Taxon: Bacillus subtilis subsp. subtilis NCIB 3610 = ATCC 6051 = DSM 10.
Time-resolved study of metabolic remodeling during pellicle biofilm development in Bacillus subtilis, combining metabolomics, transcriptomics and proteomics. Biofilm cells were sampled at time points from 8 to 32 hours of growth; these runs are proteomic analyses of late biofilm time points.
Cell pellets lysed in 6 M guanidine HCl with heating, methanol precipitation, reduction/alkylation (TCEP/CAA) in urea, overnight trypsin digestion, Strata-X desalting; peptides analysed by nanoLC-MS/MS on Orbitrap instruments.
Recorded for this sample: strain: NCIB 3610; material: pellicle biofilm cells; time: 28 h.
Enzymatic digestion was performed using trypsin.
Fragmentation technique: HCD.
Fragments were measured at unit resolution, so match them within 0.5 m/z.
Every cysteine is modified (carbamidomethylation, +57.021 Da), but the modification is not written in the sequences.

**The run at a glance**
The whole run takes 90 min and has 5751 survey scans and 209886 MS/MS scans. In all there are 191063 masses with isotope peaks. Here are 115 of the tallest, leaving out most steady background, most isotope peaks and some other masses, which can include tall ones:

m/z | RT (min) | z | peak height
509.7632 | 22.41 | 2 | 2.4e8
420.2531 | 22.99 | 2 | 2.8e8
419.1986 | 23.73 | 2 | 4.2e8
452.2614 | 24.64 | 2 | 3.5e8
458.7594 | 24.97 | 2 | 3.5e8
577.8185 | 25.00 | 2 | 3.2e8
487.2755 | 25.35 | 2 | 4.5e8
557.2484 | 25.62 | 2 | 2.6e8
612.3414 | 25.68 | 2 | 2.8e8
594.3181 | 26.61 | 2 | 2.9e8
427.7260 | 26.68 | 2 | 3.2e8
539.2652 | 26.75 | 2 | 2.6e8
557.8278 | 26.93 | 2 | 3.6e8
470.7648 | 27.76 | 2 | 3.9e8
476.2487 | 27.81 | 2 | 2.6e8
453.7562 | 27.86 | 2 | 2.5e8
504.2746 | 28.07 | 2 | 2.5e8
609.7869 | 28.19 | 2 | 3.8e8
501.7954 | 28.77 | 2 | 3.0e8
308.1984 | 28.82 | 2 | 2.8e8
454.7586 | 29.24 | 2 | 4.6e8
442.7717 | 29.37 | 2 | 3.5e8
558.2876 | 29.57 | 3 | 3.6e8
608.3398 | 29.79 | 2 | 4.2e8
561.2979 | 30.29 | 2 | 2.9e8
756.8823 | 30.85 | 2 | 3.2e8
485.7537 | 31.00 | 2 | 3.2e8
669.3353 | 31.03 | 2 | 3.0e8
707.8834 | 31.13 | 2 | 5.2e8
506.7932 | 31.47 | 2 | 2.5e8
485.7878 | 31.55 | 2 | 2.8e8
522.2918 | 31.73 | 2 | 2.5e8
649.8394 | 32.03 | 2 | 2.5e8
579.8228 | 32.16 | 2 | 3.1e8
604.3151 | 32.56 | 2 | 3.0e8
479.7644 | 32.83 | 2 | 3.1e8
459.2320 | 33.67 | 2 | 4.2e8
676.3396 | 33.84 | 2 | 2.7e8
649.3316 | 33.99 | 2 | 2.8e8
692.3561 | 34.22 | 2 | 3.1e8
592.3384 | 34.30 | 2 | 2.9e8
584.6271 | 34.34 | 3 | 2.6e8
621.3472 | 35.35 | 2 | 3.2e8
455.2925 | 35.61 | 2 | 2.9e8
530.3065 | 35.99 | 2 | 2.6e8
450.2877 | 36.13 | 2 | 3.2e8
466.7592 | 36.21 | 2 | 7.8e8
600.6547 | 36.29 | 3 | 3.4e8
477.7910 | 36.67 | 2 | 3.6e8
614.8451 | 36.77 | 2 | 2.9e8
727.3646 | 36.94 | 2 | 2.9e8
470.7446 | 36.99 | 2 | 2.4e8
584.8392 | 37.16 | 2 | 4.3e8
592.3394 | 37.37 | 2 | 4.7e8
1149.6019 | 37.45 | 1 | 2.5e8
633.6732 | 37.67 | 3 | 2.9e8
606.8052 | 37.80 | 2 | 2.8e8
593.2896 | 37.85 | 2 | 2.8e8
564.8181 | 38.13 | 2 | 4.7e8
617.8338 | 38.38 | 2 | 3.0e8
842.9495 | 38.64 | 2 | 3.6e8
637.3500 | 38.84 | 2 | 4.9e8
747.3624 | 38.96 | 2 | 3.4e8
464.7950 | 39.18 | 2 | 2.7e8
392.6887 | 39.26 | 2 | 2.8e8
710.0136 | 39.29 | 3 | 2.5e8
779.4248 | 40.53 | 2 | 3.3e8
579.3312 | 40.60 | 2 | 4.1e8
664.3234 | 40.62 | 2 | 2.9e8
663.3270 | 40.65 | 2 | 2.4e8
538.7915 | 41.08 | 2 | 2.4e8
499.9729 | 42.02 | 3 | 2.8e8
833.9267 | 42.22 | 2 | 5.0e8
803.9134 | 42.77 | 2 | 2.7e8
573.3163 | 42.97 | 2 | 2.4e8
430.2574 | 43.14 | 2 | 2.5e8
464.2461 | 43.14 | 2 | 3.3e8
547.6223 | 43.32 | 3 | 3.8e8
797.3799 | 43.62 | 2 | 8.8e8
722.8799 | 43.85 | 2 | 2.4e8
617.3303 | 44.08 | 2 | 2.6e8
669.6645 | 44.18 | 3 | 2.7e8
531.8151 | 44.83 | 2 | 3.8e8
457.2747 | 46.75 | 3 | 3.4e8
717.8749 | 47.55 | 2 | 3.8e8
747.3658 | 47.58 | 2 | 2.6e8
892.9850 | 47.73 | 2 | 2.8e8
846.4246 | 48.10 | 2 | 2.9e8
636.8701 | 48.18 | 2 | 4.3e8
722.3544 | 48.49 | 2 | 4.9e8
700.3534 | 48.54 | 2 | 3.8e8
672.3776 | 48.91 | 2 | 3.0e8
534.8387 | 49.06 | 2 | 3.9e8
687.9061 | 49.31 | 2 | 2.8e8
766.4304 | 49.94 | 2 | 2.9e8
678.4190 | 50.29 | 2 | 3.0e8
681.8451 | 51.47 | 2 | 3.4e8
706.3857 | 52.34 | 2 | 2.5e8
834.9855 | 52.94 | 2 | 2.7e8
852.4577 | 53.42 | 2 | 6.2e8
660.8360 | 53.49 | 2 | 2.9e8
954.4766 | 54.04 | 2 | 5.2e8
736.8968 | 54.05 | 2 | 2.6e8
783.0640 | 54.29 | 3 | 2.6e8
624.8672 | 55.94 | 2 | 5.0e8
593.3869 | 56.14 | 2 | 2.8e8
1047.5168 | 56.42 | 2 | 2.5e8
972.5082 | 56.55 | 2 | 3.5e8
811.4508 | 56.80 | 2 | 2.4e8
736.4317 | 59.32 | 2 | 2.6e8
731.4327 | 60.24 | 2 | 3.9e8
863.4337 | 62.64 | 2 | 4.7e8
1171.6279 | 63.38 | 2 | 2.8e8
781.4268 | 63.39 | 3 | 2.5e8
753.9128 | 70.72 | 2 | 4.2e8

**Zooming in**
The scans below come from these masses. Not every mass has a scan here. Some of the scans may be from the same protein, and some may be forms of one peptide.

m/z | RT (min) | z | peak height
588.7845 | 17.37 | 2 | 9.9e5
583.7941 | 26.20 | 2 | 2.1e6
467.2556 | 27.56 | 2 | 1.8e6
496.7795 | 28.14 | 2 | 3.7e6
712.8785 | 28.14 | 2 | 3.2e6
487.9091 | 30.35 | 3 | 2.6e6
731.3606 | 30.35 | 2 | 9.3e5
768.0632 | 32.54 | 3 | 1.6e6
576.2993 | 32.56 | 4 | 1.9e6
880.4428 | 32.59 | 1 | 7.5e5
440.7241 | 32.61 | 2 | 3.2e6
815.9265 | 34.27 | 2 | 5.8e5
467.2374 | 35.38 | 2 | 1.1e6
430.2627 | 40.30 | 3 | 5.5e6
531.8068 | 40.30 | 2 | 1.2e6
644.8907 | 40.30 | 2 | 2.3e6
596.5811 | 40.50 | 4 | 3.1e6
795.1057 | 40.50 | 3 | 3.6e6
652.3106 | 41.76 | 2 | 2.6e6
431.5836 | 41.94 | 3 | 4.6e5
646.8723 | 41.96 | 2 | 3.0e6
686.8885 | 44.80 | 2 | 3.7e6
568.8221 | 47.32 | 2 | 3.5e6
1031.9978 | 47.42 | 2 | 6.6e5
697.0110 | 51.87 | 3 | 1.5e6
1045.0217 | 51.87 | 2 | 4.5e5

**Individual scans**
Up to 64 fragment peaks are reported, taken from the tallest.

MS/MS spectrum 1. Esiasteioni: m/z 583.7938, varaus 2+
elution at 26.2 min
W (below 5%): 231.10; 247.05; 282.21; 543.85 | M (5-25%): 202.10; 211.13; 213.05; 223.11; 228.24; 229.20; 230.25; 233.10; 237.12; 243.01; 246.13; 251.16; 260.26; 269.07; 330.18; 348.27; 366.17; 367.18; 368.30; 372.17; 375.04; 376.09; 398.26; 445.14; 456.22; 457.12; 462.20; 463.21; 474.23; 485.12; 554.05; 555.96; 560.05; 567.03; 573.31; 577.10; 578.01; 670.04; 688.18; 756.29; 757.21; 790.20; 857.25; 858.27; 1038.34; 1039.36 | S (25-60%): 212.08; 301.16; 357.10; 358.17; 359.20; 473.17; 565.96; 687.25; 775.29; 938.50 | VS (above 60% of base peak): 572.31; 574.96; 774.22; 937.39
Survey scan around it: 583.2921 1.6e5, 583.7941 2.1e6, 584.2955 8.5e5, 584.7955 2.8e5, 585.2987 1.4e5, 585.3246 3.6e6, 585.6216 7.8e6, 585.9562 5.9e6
Interpretation: QTYSDVNLAR (0.99)
Protein: Polyketide synthase PksN (pksN, O31782)
Fragment ions: 202.10 is a2, 212.08 is b2-H2O, 246.13 is y2, 359.20 is y3, 375.04 is b3-H2O, 376.09 is b3-NH3, 456.22 is y4-NH3, 462.20 is b4-H2O, 463.21 is b4-NH3, 473.17 is y4, 474.23 is y4 13C, 572.31 is y5, 573.31 is y5 13C, 574.96 is precursor-H2O++, 577.10 is b5-H2O, 687.25 is y6, 688.18 is y6 13C, 756.29 is y7-H2O, 774.22 is y7, 775.29 is y7 13C, 790.20 is b7-H2O, 937.39 is y8, 938.50 is y8 13C, 1038.34 is y9, 1039.36 is y9 13C

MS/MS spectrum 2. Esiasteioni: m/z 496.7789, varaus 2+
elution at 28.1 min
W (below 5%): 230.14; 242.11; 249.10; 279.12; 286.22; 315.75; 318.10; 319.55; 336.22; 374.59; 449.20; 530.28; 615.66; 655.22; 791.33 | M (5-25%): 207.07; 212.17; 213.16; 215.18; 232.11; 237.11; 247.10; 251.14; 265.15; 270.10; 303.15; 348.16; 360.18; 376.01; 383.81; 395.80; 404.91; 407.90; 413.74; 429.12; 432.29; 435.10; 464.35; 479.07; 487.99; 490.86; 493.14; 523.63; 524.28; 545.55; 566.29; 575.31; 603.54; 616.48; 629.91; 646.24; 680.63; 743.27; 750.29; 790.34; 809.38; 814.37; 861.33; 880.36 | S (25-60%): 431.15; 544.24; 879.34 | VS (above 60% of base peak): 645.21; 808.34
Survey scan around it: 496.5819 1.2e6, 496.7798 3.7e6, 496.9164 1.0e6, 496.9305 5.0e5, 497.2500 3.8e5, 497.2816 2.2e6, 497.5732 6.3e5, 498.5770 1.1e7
Interpretation: IAYTLQAGR (0.99)
Protein: Polyketide synthase PksN (pksN, O31782)
Fragment ions: 232.11 is y2, 303.15 is y3, 348.16 is b3, 395.80 is y7-H2O++, 404.91 is y7++, 431.15 is y4, 432.29 is y4 13C, 449.20 is b4, 544.24 is y5, 645.21 is y6, 646.24 is y6 13C, 743.27 is b7-H2O, 808.34 is y7, 809.38 is y7 13C, 861.33 is y8-H2O, 879.34 is y8, 880.36 is y8 13C

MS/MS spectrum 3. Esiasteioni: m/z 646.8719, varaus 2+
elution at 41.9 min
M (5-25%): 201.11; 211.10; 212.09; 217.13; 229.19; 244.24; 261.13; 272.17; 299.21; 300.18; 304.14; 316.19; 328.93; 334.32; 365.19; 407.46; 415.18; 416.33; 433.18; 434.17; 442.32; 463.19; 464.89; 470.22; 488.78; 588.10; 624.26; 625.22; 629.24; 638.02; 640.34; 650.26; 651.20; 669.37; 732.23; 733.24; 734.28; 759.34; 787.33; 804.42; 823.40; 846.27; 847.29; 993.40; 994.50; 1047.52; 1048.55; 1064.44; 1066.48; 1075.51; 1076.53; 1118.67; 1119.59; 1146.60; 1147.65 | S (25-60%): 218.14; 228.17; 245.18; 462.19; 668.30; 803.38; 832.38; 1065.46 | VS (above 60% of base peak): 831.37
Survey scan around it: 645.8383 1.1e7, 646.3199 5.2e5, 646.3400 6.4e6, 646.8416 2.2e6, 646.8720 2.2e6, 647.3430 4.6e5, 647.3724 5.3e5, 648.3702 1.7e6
Interpretation: RISLPTYPFAK (0.95)
Protein: Polyketide synthase PksN (pksN, O31782)
Fragment ions: 218.14 is y2, 365.19 is y3, 416.33 is b7++, 442.32 is a4, 462.19 is y4, 463.19 is y4 13C, 470.22 is b4, 625.22 is y5, 638.02 is precursor-H2O++, 640.34 is a6, 650.26 is b6-H2O, 651.20 is b6-H2O 13C, 668.30 is b6, 669.37 is b6 13C, 823.40 is y7, 831.37 is b7, 832.38 is b7 13C, 1047.52 is a9, 1075.51 is b9, 1076.53 is b9 13C, 1146.60 is b10, 1147.65 is b10 13C

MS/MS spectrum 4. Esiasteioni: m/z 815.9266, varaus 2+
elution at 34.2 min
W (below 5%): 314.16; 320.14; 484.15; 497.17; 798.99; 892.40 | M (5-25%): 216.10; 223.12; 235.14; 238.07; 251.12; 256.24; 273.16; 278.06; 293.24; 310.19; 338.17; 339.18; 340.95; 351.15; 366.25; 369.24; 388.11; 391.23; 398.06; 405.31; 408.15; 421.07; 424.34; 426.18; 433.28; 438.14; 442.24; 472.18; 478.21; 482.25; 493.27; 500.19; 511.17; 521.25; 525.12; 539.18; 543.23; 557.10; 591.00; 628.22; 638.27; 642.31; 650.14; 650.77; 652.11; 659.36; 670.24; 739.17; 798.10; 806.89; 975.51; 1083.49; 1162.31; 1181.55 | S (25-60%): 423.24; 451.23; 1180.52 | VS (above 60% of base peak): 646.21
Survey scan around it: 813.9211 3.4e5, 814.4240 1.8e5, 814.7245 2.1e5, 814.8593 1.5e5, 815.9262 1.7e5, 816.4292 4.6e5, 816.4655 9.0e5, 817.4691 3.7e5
Interpretation: LSLHPSAADTLSQYK (0.99)
Protein: Polyketide synthase PksN (pksN, O31782)
Fragment ions: 293.24 is y2-NH3, 310.19 is y2, 314.16 is b3, 421.07 is y3-NH3, 423.24 is a4, 433.28 is b4-H2O, 438.14 is y3, 451.23 is b4, 525.12 is y4, 638.27 is y5, 659.36 is y12++, 739.17 is y6, 806.89 is precursor-H2O++, 892.40 is b9, 975.51 is b10-H2O, 1083.49 is y10, 1180.52 is y11, 1181.55 is y11 13C

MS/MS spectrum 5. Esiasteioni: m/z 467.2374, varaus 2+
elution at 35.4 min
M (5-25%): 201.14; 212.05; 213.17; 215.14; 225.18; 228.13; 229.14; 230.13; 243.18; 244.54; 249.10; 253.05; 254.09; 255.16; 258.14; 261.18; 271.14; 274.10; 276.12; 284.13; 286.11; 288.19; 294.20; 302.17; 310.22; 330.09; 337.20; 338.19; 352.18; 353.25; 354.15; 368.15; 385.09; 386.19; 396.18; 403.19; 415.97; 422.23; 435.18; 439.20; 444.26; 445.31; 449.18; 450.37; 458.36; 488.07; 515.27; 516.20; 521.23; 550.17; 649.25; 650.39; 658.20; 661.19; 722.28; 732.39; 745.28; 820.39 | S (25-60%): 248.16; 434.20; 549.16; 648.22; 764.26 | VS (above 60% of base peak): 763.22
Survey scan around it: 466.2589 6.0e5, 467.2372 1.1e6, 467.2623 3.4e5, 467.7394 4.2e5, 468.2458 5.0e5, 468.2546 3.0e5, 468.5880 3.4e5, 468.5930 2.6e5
Interpretation: GLDVDWTK (0.99)
Protein: Polyketide synthase PksN (pksN, O31782)
Fragment ions: 248.16 is y2, 258.14 is a3, 286.11 is b3, 385.09 is b4, 434.20 is y3, 435.18 is y3 13C, 458.36 is precursor-H2O++, 549.16 is y4, 550.17 is y4 13C, 648.22 is y5, 649.25 is y5 13C, 658.20 is a6, 745.28 is y6-H2O, 763.22 is y6, 764.26 is y6 13C

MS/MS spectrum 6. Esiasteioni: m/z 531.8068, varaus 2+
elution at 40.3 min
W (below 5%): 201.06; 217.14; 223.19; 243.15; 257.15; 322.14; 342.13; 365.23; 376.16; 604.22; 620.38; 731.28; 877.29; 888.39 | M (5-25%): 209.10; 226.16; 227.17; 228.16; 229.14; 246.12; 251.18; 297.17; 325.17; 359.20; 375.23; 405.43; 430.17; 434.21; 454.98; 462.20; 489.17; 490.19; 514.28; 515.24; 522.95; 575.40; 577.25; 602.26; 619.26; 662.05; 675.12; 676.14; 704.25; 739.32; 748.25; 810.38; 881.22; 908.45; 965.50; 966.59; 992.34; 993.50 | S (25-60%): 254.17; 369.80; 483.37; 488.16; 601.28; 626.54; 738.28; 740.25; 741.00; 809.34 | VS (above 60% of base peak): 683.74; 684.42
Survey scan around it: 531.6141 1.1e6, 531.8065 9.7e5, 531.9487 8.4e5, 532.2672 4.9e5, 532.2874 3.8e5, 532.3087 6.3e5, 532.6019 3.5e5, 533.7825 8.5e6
Interpretation: PGVAHLELAR (0.99)
Protein: Polyketide synthase PksN (pksN, O31782)
Fragment ions: 226.16 is a3, 229.14 is y2-NH3, 246.12 is y2, 254.17 is b3, 297.17 is a4, 325.17 is b4, 342.13 is y3-NH3, 359.20 is y3, 369.80 is y6++, 405.43 is y7++, 434.21 is a5, 454.98 is y8++, 462.20 is b5, 483.37 is y9++, 488.16 is y4, 489.17 is y4 13C, 522.95 is precursor-H2O++, 575.40 is b6, 601.28 is y5, 602.26 is y5 13C, 704.25 is b7, 738.28 is y6, 739.32 is y6 13C, 809.34 is y7, 810.38 is y7 13C, 888.39 is b9, 908.45 is y8, 965.50 is y9, 966.59 is y9 13C

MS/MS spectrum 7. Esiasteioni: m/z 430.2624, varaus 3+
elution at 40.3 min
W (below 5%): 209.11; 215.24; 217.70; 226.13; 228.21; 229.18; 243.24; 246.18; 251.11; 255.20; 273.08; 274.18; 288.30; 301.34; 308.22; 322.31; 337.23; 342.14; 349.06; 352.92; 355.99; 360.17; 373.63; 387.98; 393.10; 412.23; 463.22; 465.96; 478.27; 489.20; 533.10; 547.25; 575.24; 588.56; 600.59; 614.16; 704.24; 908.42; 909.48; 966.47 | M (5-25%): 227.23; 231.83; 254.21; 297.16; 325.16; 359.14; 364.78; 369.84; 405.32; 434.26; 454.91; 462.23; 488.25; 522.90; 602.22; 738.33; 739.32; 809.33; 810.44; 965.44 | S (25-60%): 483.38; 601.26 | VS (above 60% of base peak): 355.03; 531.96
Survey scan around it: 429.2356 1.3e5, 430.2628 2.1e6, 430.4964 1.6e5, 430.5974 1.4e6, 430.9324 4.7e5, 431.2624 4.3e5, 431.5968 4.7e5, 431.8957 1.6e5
Against scan 6, this peptide measures about 226.17 Da heavier. The two peak together, so the shorter may have broken off the longer in the ion source. The peaks in common include that scan's y6, y6++, y7, y7++, y8, y8++, y9 and y9++.
Interpretation: ILPGVAHLELAR (0.99)
Protein: Polyketide synthase PksN (pksN, O31782)
Fragment ions: 209.11 is b2-H2O, 227.23 is b2, 246.18 is y2, 355.03 is y10+++, 359.14 is y3, 360.17 is y3 13C, 369.84 is y6++, 405.32 is y7++, 454.91 is y8++, 462.23 is b5-H2O, 463.22 is b5-H2O 13C, 483.38 is y9++, 488.25 is y4, 489.20 is y4 13C, 531.96 is y10++, 601.26 is y5, 602.22 is y5 13C, 738.33 is y6, 739.32 is y6 13C, 809.33 is y7, 810.44 is y7 13C, 908.42 is y8, 909.48 is y8 13C, 965.44 is y9, 966.47 is y9 13C

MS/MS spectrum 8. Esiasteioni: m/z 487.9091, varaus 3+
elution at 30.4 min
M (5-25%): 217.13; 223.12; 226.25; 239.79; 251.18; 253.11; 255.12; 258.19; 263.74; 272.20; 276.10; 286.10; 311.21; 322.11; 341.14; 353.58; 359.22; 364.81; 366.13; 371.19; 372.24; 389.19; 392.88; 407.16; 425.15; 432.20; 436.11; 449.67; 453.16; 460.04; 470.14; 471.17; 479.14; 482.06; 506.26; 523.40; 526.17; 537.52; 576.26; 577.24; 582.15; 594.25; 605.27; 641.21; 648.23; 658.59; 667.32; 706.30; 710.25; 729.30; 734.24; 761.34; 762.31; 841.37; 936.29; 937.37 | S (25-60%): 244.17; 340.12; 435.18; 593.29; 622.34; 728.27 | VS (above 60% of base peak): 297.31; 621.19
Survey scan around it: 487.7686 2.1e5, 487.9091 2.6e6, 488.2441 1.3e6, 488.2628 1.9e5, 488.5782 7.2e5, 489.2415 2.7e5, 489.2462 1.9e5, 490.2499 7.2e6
Interpretation: DRYWISDHIEK (0.99)
Protein: Polyketide synthase PksN (pksN, O31782)
Fragment ions: 263.74 is y4++, 272.20 is b2, 276.10 is y2, 311.21 is b4++, 364.81 is y6++, 371.19 is y3-H2O, 389.19 is y3, 407.16 is a3, 435.18 is b3, 436.11 is b3 13C, 482.06 is precursor-H2O+++, 526.17 is y4, 537.52 is b8++, 593.29 is a4 or b9++, 621.19 is b4, 622.34 is b4 13C, 641.21 is y5, 658.59 is b10++, 728.27 is y6, 729.30 is y6 13C, 734.24 is b5, 841.37 is y7, 936.29 is b7, 937.37 is b7 13C

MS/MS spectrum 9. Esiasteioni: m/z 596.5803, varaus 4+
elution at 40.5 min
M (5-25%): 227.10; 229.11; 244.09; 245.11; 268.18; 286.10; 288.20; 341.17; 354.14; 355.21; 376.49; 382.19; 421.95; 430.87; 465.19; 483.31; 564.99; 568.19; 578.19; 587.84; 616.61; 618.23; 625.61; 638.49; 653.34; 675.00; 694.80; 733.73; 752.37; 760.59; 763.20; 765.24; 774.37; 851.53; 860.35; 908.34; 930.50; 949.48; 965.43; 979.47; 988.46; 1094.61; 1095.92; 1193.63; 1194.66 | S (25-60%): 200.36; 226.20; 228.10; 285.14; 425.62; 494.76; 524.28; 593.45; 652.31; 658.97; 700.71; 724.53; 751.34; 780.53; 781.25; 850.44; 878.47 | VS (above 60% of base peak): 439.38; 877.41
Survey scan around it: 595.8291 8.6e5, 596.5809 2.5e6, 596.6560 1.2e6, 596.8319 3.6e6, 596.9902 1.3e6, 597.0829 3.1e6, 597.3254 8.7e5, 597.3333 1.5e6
Interpretation: NAVWVRPIVVEDQPQQVHIR (0.99)
Protein: Polyketide synthase PksN (pksN, O31782)
Fragment ions: 268.18 is b3-NH3, 285.14 is b3, 288.20 is y2, 439.38 is y7++, 524.28 is y4, 568.19 is b10++, 625.61 is y10++, 638.49 is y16+++, 652.31 is y5, 653.34 is y5 13C, 675.00 is y11++, 700.71 is y17+++, 724.53 is y12++, 733.73 is y18+++, 780.53 is y6, 781.25 is y13++, 860.35 is y7-NH3, 877.41 is y7, 878.47 is y7 13C, 930.50 is b16++, 988.46 is y8-NH3

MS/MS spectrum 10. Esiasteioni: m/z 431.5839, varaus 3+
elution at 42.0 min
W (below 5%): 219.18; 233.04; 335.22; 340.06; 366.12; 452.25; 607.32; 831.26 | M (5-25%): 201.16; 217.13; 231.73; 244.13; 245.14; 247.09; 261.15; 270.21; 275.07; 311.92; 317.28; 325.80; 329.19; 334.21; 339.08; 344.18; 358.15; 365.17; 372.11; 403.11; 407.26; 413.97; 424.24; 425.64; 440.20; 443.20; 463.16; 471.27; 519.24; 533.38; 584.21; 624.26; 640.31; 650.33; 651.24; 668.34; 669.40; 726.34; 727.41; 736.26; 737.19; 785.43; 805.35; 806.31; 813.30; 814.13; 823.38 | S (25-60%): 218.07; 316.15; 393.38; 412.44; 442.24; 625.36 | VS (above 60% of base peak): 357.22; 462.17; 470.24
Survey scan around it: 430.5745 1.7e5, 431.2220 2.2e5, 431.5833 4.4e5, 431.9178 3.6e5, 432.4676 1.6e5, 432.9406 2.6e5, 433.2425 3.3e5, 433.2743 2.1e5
Same neutral mass as scan 3, in a different charge state and at about the same time. Shared peaks include that scan's b4, b6, y2, y3, y4, y5 and y7.
Interpretation: RISLPTYPFAK (0.95)
Protein: Polyketide synthase PksN (pksN, O31782)
Fragment ions: 201.16 is y2-NH3, 218.07 is y2, 231.73 is y4++, 270.21 is b2, 329.19 is a3, 339.08 is b3-H2O, 357.22 is b3, 358.15 is b3 13C, 365.17 is y3, 366.12 is y3 13C, 407.26 is b7-H2O++, 412.44 is y7++, 425.64 is precursor-H2O+++, 442.24 is a4, 452.25 is b4-H2O, 462.17 is y4, 463.16 is y4 13C, 470.24 is b4, 471.27 is b4 13C, 625.36 is y5, 650.33 is b6-H2O, 651.24 is b6-H2O 13C, 668.34 is b6, 669.40 is b6 13C, 726.34 is y6, 727.41 is y6 13C, 805.35 is y7-H2O, 823.38 is y7

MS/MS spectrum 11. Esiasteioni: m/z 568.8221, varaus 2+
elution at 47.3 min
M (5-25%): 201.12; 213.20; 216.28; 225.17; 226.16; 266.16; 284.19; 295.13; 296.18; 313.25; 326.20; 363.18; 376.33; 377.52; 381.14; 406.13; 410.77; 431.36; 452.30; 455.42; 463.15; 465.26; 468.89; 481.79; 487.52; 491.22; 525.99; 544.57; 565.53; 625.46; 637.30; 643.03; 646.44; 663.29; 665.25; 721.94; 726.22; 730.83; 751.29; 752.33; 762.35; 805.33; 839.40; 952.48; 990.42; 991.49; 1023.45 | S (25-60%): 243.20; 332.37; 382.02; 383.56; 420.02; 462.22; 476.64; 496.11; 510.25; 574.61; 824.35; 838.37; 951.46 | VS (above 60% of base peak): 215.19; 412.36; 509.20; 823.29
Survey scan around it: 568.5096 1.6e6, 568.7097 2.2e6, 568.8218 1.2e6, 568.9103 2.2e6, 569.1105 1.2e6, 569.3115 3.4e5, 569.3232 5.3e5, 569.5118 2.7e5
Relative to scan 3, this peptide measures about 156.10 Da lighter. Shared peaks include that scan's y4, y5 and y7. Moved by the same mass: that scan's b10 to 990.42 (b9 here).
Interpretation: ISLPTYPFAK (0.90); else ISIPTYPFAK (0.05)
Leucine and isoleucine cannot be told apart here.
Protein: Polyketide synthase PksN (pksN, O31782)
Fragment ions under the best match: 201.12 is b2, 296.18 is b3-H2O, 313.25 is y5++, 412.36 is y7++, 462.22 is y4, 463.15 is y4 13C, 468.89 is y8++, 625.46 is y5, 726.22 is y6, 805.33 is y7-H2O, 823.29 is y7, 824.35 is y7 13C, 990.42 is b9, 1023.45 is y9

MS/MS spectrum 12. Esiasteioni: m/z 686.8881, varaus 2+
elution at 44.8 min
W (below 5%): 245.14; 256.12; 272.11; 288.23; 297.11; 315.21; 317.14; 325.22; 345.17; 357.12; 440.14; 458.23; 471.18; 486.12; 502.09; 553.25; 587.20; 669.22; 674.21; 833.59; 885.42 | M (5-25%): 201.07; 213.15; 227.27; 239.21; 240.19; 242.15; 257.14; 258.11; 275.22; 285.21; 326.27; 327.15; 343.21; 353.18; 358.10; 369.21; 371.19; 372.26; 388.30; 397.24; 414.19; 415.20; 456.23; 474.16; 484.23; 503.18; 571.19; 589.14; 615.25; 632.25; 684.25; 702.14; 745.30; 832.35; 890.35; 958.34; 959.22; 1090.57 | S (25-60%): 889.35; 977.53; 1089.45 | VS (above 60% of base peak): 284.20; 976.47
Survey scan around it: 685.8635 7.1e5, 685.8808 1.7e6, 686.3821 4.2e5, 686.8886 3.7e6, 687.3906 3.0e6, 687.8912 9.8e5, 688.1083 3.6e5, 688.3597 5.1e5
Interpretation: LGIISGSIEDLQK (0.99)
Protein: Polyketide synthase PksN (pksN, O31782)
Fragment ions: 256.12 is a3, 257.14 is y2-H2O, 258.11 is y2-NH3, 275.22 is y2, 284.20 is b3, 369.21 is a4, 371.19 is y3-NH3, 388.30 is y3, 397.24 is b4, 456.23 is a5, 484.23 is b5, 486.12 is y4-NH3, 503.18 is y4, 615.25 is y5-NH3, 632.25 is y5, 745.30 is y6, 832.35 is y7, 889.35 is y8, 890.35 is y8 13C, 958.34 is y9-H2O, 976.47 is y9, 977.53 is y9 13C, 1089.45 is y10, 1090.57 is y10 13C

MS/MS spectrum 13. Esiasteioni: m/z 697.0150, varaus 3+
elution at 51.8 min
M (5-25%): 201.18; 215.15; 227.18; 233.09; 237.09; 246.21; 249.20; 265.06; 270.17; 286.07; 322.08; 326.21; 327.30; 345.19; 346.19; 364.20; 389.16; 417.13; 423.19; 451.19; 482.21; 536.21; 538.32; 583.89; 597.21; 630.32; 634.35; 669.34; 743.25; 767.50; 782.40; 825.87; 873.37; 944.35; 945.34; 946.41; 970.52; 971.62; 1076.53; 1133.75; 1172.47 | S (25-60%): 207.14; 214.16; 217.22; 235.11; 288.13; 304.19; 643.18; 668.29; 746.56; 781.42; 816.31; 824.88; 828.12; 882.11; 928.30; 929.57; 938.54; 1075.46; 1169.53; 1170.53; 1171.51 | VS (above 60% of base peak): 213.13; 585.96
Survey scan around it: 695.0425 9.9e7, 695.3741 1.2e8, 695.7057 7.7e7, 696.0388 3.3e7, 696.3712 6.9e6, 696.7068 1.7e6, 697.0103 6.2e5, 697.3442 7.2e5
Interpretation: FSSIYTGEEFFLADHVVK (0.99)
Protein: Polyketide synthase PksN (pksN, O31782)
Fragment ions: 207.14 is a2, 235.11 is b2, 246.21 is y2, 322.08 is b3, 345.19 is y3, 417.13 is b4-H2O, 482.21 is y4, 538.32 is y9++, 597.21 is y5, 668.29 is y6, 669.34 is y6 13C, 746.56 is y13++, 781.42 is y7, 782.40 is y7 13C, 828.12 is y14++, 873.37 is b15++, 928.30 is y8 or y16++, 1075.46 is y9, 1076.53 is y9 13C

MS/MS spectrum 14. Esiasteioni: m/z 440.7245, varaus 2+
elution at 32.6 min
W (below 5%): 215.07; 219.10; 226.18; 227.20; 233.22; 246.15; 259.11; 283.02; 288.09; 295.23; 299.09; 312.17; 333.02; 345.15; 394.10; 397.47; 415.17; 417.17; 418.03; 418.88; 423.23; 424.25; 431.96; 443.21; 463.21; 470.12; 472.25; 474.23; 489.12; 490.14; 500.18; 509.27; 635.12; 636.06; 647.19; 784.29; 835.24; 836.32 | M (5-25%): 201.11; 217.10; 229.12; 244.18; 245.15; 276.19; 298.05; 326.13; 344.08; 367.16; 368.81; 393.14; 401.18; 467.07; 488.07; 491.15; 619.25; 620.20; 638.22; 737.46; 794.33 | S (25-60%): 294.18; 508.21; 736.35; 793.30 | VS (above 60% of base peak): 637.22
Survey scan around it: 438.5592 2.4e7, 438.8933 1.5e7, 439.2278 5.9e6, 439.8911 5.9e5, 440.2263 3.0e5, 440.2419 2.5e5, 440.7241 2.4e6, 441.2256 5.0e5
Interpretation: SGVEDVFK (0.99)
Protein: Polyketide synthase PksN (pksN, O31782)
Fragment ions: 244.18 is b3, 294.18 is y2, 368.81 is y6++, 393.14 is y3, 394.10 is y3 13C, 470.12 is b5-H2O, 488.07 is b5, 491.15 is y4-NH3, 508.21 is y4, 509.27 is y4 13C, 619.25 is y5-H2O, 637.22 is y5, 638.22 is y5 13C, 736.35 is y6, 737.46 is y6 13C, 793.30 is y7, 794.33 is y7 13C

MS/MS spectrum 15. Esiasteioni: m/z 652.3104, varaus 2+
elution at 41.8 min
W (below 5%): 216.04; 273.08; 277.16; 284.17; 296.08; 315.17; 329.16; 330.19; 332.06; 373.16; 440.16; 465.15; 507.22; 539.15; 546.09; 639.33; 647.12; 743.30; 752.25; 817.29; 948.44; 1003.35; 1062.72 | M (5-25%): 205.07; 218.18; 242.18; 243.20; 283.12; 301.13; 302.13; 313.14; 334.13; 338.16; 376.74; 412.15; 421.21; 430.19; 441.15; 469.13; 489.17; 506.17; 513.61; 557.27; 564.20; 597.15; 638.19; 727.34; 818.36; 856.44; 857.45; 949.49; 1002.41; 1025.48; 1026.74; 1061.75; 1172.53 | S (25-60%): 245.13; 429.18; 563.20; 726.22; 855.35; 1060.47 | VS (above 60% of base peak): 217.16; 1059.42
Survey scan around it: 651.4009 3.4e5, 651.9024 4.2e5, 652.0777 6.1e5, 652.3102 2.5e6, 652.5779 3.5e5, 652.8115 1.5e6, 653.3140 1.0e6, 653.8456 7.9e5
Interpretation: MIGFEYGPAYR (0.99)
Protein: Polyketide synthase PksN (pksN, O31782)
Fragment ions: 217.16 is a2, 245.13 is b2, 302.13 is b3, 338.16 is y2, 421.21 is a4, 489.17 is y4-NH3, 506.17 is y4, 507.22 is y4 13C, 563.20 is y5, 564.20 is y5 13C, 726.22 is y6, 727.34 is y6 13C, 855.35 is y7, 856.44 is y7 13C, 948.44 is b9-H2O, 1002.41 is y8, 1003.35 is y8 13C, 1059.42 is y9, 1060.47 is y9 13C, 1172.53 is y10

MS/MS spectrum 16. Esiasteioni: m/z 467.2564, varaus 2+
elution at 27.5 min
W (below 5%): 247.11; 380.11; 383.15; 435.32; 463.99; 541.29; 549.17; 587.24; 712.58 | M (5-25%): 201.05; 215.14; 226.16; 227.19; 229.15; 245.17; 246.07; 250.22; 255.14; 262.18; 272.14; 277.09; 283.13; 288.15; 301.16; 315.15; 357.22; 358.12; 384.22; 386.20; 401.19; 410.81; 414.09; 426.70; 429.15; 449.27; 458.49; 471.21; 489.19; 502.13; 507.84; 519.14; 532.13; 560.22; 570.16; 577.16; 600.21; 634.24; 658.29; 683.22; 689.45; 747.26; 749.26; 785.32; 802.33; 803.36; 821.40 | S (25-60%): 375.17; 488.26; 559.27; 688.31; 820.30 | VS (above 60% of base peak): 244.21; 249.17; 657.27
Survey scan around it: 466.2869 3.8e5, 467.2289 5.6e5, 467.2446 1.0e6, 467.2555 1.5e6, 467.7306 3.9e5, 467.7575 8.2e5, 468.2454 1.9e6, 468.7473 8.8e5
Interpretation: LYGENLPK (0.99)
Protein: Polyketide synthase PksN (pksN, O31782)
Fragment ions: 226.16 is y2-H2O, 244.21 is y2, 249.17 is a2, 277.09 is b2, 357.22 is y3, 410.81 is y7++, 458.49 is precursor-H2O++, 471.21 is y4, 549.17 is a5, 559.27 is b5-H2O, 577.16 is b5, 600.21 is y5, 657.27 is y6, 658.29 is y6 13C, 802.33 is y7-H2O, 820.30 is y7, 821.40 is y7 13C

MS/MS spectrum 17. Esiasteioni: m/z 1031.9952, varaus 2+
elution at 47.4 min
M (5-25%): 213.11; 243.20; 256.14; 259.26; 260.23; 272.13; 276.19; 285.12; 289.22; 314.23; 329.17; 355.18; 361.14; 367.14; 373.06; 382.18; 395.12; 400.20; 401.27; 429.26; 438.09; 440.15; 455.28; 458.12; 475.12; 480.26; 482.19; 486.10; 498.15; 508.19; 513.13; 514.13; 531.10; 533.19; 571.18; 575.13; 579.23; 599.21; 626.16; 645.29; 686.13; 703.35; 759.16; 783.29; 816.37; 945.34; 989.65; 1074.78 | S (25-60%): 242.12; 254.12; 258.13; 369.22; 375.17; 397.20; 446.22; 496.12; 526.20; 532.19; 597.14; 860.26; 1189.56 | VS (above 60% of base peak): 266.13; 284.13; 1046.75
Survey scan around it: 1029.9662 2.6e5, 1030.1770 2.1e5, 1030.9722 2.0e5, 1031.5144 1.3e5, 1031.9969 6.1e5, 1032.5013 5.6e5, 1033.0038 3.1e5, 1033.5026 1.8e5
Interpretation: GTLQMLTEDEEIQEAVEK (0.99)
Protein: Polyketide synthase PksN (pksN, O31782)
Fragment ions: 254.12 is b3-H2O, 258.13 is y2-H2O, 272.13 is b3, 276.19 is y2, 375.17 is y3, 382.18 is b4-H2O, 400.20 is b4, 429.26 is y4-NH3, 446.22 is y4, 703.35 is y6, 816.37 is y7, 945.34 is y8, 1189.56 is y10

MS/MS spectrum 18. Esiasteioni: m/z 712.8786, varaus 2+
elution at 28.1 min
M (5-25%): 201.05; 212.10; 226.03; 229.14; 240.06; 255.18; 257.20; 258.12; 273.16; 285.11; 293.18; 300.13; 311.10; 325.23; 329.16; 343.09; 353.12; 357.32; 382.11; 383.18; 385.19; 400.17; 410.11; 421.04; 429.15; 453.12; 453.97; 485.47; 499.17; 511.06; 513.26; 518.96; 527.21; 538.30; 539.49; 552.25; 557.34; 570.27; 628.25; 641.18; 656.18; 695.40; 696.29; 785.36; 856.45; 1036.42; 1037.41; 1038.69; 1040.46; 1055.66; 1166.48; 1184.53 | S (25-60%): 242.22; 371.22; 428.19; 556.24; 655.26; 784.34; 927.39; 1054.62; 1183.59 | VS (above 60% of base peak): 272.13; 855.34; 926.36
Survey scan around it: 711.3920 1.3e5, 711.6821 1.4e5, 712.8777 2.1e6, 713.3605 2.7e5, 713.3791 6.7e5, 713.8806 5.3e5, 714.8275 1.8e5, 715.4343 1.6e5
Interpretation: AAVEQAAEVQGVPR (0.99)
Protein: Polyketide synthase PksN (pksN, O31782)
Fragment ions: 242.22 is b3, 255.18 is y2-NH3, 272.13 is y2, 343.09 is a4, 371.22 is y3 or b4, 410.11 is y4-H2O, 428.19 is y4, 429.15 is y4 13C, 499.17 is b5, 538.30 is y5-H2O, 552.25 is b6-H2O, 556.24 is y5, 557.34 is y5 13C, 570.27 is b6, 641.18 is b7, 655.26 is y6, 656.18 is y6 13C, 784.34 is y7, 785.36 is y7 13C, 855.34 is y8, 856.45 is y8 13C, 926.36 is y9, 927.39 is y9 13C, 1037.41 is b11-NH3 or y10-NH3, 1054.62 is y10, 1055.66 is y10 13C, 1166.48 is y11-NH3, 1183.59 is y11, 1184.53 is y11 13C

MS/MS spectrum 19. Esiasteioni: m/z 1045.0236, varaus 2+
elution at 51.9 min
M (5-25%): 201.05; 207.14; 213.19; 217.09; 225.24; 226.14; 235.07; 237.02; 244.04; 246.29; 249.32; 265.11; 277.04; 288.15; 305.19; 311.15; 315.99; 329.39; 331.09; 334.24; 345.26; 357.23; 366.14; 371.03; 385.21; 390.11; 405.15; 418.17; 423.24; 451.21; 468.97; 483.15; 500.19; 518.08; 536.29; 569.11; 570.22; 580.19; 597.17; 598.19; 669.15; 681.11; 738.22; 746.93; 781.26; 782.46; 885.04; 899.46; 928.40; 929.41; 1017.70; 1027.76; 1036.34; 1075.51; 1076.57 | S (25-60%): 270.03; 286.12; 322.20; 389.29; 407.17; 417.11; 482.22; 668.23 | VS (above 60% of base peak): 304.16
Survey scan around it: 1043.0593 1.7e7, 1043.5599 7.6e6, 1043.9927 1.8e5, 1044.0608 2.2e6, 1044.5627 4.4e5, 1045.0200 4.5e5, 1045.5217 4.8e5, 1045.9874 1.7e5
The same neutral mass as scan 13, in a different charge state and at about the same time. Recurring here: scan 13's b3, y2, y3, y4, y5, y6, y7 and y9.
Interpretation: FSSIYTGEEFFLADHVVK (0.99)
Protein: Polyketide synthase PksN (pksN, O31782)
Fragment ions: 207.14 is a2, 217.09 is b2-H2O, 235.07 is b2, 246.29 is y2, 304.16 is b3-H2O, 322.20 is b3, 345.26 is y3, 407.17 is a4, 417.11 is b4-H2O, 482.22 is y4, 570.22 is a5, 580.19 is b5-H2O or y5-NH3, 597.17 is y5, 668.23 is y6, 669.15 is y6 13C, 681.11 is b6-H2O, 738.22 is b7-H2O, 781.26 is y7, 928.40 is y8, 1075.51 is y9, 1076.57 is y9 13C

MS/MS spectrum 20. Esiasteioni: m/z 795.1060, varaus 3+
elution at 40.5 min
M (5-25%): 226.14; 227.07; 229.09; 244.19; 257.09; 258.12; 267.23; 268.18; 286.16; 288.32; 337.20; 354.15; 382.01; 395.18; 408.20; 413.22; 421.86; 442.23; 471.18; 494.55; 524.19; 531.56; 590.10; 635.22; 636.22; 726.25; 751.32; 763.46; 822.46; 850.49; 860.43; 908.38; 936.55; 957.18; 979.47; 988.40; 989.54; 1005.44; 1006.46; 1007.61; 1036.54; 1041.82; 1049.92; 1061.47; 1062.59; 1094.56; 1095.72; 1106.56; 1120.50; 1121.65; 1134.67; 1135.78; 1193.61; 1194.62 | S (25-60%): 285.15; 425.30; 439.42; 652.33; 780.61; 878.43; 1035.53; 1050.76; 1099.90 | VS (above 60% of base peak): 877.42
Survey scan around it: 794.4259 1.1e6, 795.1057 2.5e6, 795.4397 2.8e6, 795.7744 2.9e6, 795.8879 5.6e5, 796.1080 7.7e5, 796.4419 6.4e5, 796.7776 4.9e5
The same neutral mass as scan 9, at another charge and at about the same time. Shared peaks include scan 9's b3, y4, y5, y7 and y7++.
Interpretation: NAVWVRPIVVEDQPQQVHIR (0.99)
Protein: Polyketide synthase PksN (pksN, O31782)
Fragment ions: 257.09 is a3, 267.23 is b3-H2O, 285.15 is b3, 408.20 is y3-NH3, 425.30 is y3, 439.42 is y7++, 471.18 is b4, 524.19 is y4, 652.33 is y5, 726.25 is b6, 860.43 is y7-NH3, 877.42 is y7, 878.43 is y7 13C, 936.55 is b8, 957.18 is y16++, 1005.44 is y8, 1006.46 is y8 13C, 1007.61 is a9, 1035.53 is b9, 1036.54 is b9 13C, 1049.92 is y17++, 1099.90 is y18++, 1120.50 is y9, 1121.65 is y9 13C, 1134.67 is b10, 1135.78 is b10 13C

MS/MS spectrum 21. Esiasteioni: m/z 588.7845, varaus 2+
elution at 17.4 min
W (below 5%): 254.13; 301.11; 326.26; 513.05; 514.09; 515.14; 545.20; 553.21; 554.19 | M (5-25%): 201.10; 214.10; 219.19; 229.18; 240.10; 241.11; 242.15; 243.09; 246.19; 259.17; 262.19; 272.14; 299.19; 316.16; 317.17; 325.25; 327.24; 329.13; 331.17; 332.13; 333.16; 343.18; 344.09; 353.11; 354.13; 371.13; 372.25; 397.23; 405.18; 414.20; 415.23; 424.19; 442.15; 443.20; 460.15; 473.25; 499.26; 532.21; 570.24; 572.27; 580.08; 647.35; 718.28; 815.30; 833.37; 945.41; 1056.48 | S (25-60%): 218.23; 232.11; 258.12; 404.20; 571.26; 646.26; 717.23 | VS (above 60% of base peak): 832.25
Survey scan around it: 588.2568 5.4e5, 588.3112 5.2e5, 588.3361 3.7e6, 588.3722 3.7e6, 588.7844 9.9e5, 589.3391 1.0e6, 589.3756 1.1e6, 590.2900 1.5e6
Interpretation: SGSIDANQAASR (0.99)
Protein: Polyketide synthase PksN (pksN, O31782)
Fragment ions: 214.10 is b3-H2O, 232.11 is b3, 262.19 is y2, 316.16 is y3-NH3, 317.17 is a4, 327.24 is b4-H2O, 333.16 is y3, 404.20 is y4, 405.18 is y4 13C, 442.15 is b5-H2O, 443.20 is b5-H2O 13C, 460.15 is b5, 473.25 is y9++, 515.14 is y5-NH3, 532.21 is y5, 545.20 is y11++, 580.08 is precursor-H2O++, 646.26 is y6, 647.35 is y6 13C, 717.23 is y7, 718.28 is y7 13C, 815.30 is y8-NH3, 832.25 is y8, 833.37 is y8 13C, 945.41 is y9

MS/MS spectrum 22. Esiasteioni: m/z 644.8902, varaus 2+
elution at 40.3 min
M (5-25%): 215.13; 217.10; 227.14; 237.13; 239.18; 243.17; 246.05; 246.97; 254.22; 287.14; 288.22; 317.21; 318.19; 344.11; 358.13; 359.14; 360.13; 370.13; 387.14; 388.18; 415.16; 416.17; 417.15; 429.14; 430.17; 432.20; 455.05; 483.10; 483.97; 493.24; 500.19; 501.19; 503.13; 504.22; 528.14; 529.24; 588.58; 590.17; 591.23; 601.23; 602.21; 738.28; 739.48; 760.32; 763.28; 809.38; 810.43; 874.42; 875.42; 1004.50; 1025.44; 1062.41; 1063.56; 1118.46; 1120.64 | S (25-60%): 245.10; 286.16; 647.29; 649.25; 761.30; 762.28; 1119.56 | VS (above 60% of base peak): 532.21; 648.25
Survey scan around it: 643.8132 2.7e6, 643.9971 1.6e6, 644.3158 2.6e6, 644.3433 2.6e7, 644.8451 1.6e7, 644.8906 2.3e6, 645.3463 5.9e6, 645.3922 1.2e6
The same neutral mass as scan 7, in a different charge state and at about the same time. Shared peaks include scan 7's b2, y5, y6, y7, y8++ and y10++.
Interpretation: ILPGVAHLELAR (0.98)
Protein: Polyketide synthase PksN (pksN, O31782)
Fragment ions: 227.14 is b2, 455.05 is y8++, 532.21 is y10++, 588.58 is y11++, 601.23 is y5, 738.28 is y6, 809.38 is y7

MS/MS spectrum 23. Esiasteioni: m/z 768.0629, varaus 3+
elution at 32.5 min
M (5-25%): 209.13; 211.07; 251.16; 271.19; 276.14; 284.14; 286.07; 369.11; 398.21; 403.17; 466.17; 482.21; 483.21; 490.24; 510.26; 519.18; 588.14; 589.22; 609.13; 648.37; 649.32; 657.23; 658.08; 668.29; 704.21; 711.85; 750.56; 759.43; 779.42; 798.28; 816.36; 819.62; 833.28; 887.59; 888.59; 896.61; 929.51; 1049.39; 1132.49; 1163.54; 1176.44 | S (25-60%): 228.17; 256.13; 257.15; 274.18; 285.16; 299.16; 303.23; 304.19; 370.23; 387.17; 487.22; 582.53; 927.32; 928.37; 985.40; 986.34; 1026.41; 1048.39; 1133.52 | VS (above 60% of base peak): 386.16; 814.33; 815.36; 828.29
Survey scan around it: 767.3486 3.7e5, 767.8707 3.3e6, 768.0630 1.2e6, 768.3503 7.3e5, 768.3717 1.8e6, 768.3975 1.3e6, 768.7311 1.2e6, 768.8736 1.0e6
Interpretation: LGGAVLHPLMHQNTSNLSEQR (0.99)
Protein: Polyketide synthase PksN (pksN, O31782)
Fragment ions: 228.17 is b3, 285.16 is y2-H2O, 299.16 is b4, 303.23 is y2, 398.21 is b5, 519.18 is y4, 648.37 is b7, 657.23 is y11++, 828.29 is y14++, 833.28 is y7, 896.61 is y15++, 1048.39 is y9, 1049.39 is y9 13C, 1176.44 is y10

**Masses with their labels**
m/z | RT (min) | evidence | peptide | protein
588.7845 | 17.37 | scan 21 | SGSIDANQAASR | pksN
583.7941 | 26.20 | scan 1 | QTYSDVNLAR | pksN
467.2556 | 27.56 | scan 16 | LYGENLPK | pksN
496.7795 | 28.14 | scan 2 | IAYTLQAGR | pksN
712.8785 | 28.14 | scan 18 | AAVEQAAEVQGVPR | pksN
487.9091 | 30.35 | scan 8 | DRYWISDHIEK | pksN
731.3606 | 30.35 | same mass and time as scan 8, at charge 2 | DRYWISDHIEK | pksN
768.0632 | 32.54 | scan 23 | LGGAVLHPLMHQNTSNLSEQR | pksN
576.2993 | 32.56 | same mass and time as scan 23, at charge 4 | LGGAVLHPLMHQNTSNLSEQR | pksN
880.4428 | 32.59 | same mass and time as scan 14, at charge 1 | SGVEDVFK | pksN
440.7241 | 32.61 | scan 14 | SGVEDVFK | pksN
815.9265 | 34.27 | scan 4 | LSLHPSAADTLSQYK | pksN
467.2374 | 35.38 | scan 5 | GLDVDWTK | pksN
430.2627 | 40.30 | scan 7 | ILPGVAHLELAR | pksN
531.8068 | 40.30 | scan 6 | PGVAHLELAR | pksN
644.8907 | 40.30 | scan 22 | ILPGVAHLELAR | pksN
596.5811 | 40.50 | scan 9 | NAVWVRPIVVEDQPQQVHIR | pksN
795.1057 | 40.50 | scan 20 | NAVWVRPIVVEDQPQQVHIR | pksN
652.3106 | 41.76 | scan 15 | MIGFEYGPAYR | pksN
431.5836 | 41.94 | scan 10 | RISLPTYPFAK | pksN
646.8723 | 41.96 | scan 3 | RISLPTYPFAK | pksN
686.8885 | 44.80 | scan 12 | LGIISGSIEDLQK | pksN
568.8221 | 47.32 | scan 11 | ISLPTYPFAK | pksN
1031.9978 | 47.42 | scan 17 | GTLQMLTEDEEIQEAVEK | pksN
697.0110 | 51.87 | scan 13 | FSSIYTGEEFFLADHVVK | pksN
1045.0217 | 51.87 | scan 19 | FSSIYTGEEFFLADHVVK | pksN

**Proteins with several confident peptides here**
- Scans 1, 2, 3, 4, 5, 6, 7, 8, 9, 10, 11, 12, 13, 14, 15, 16, 17, 18, 19, 20, 21, 22 and 23: 19 peptides of Polyketide synthase PksN (pksN, O31782). These scans cover residues 3057-3075, 3082-3094, 3104-3111, 3117-3134, 3151-3239, 3243-3268, 3274-3293, 3361-3371 and 3387-3401 of its 5488 residues.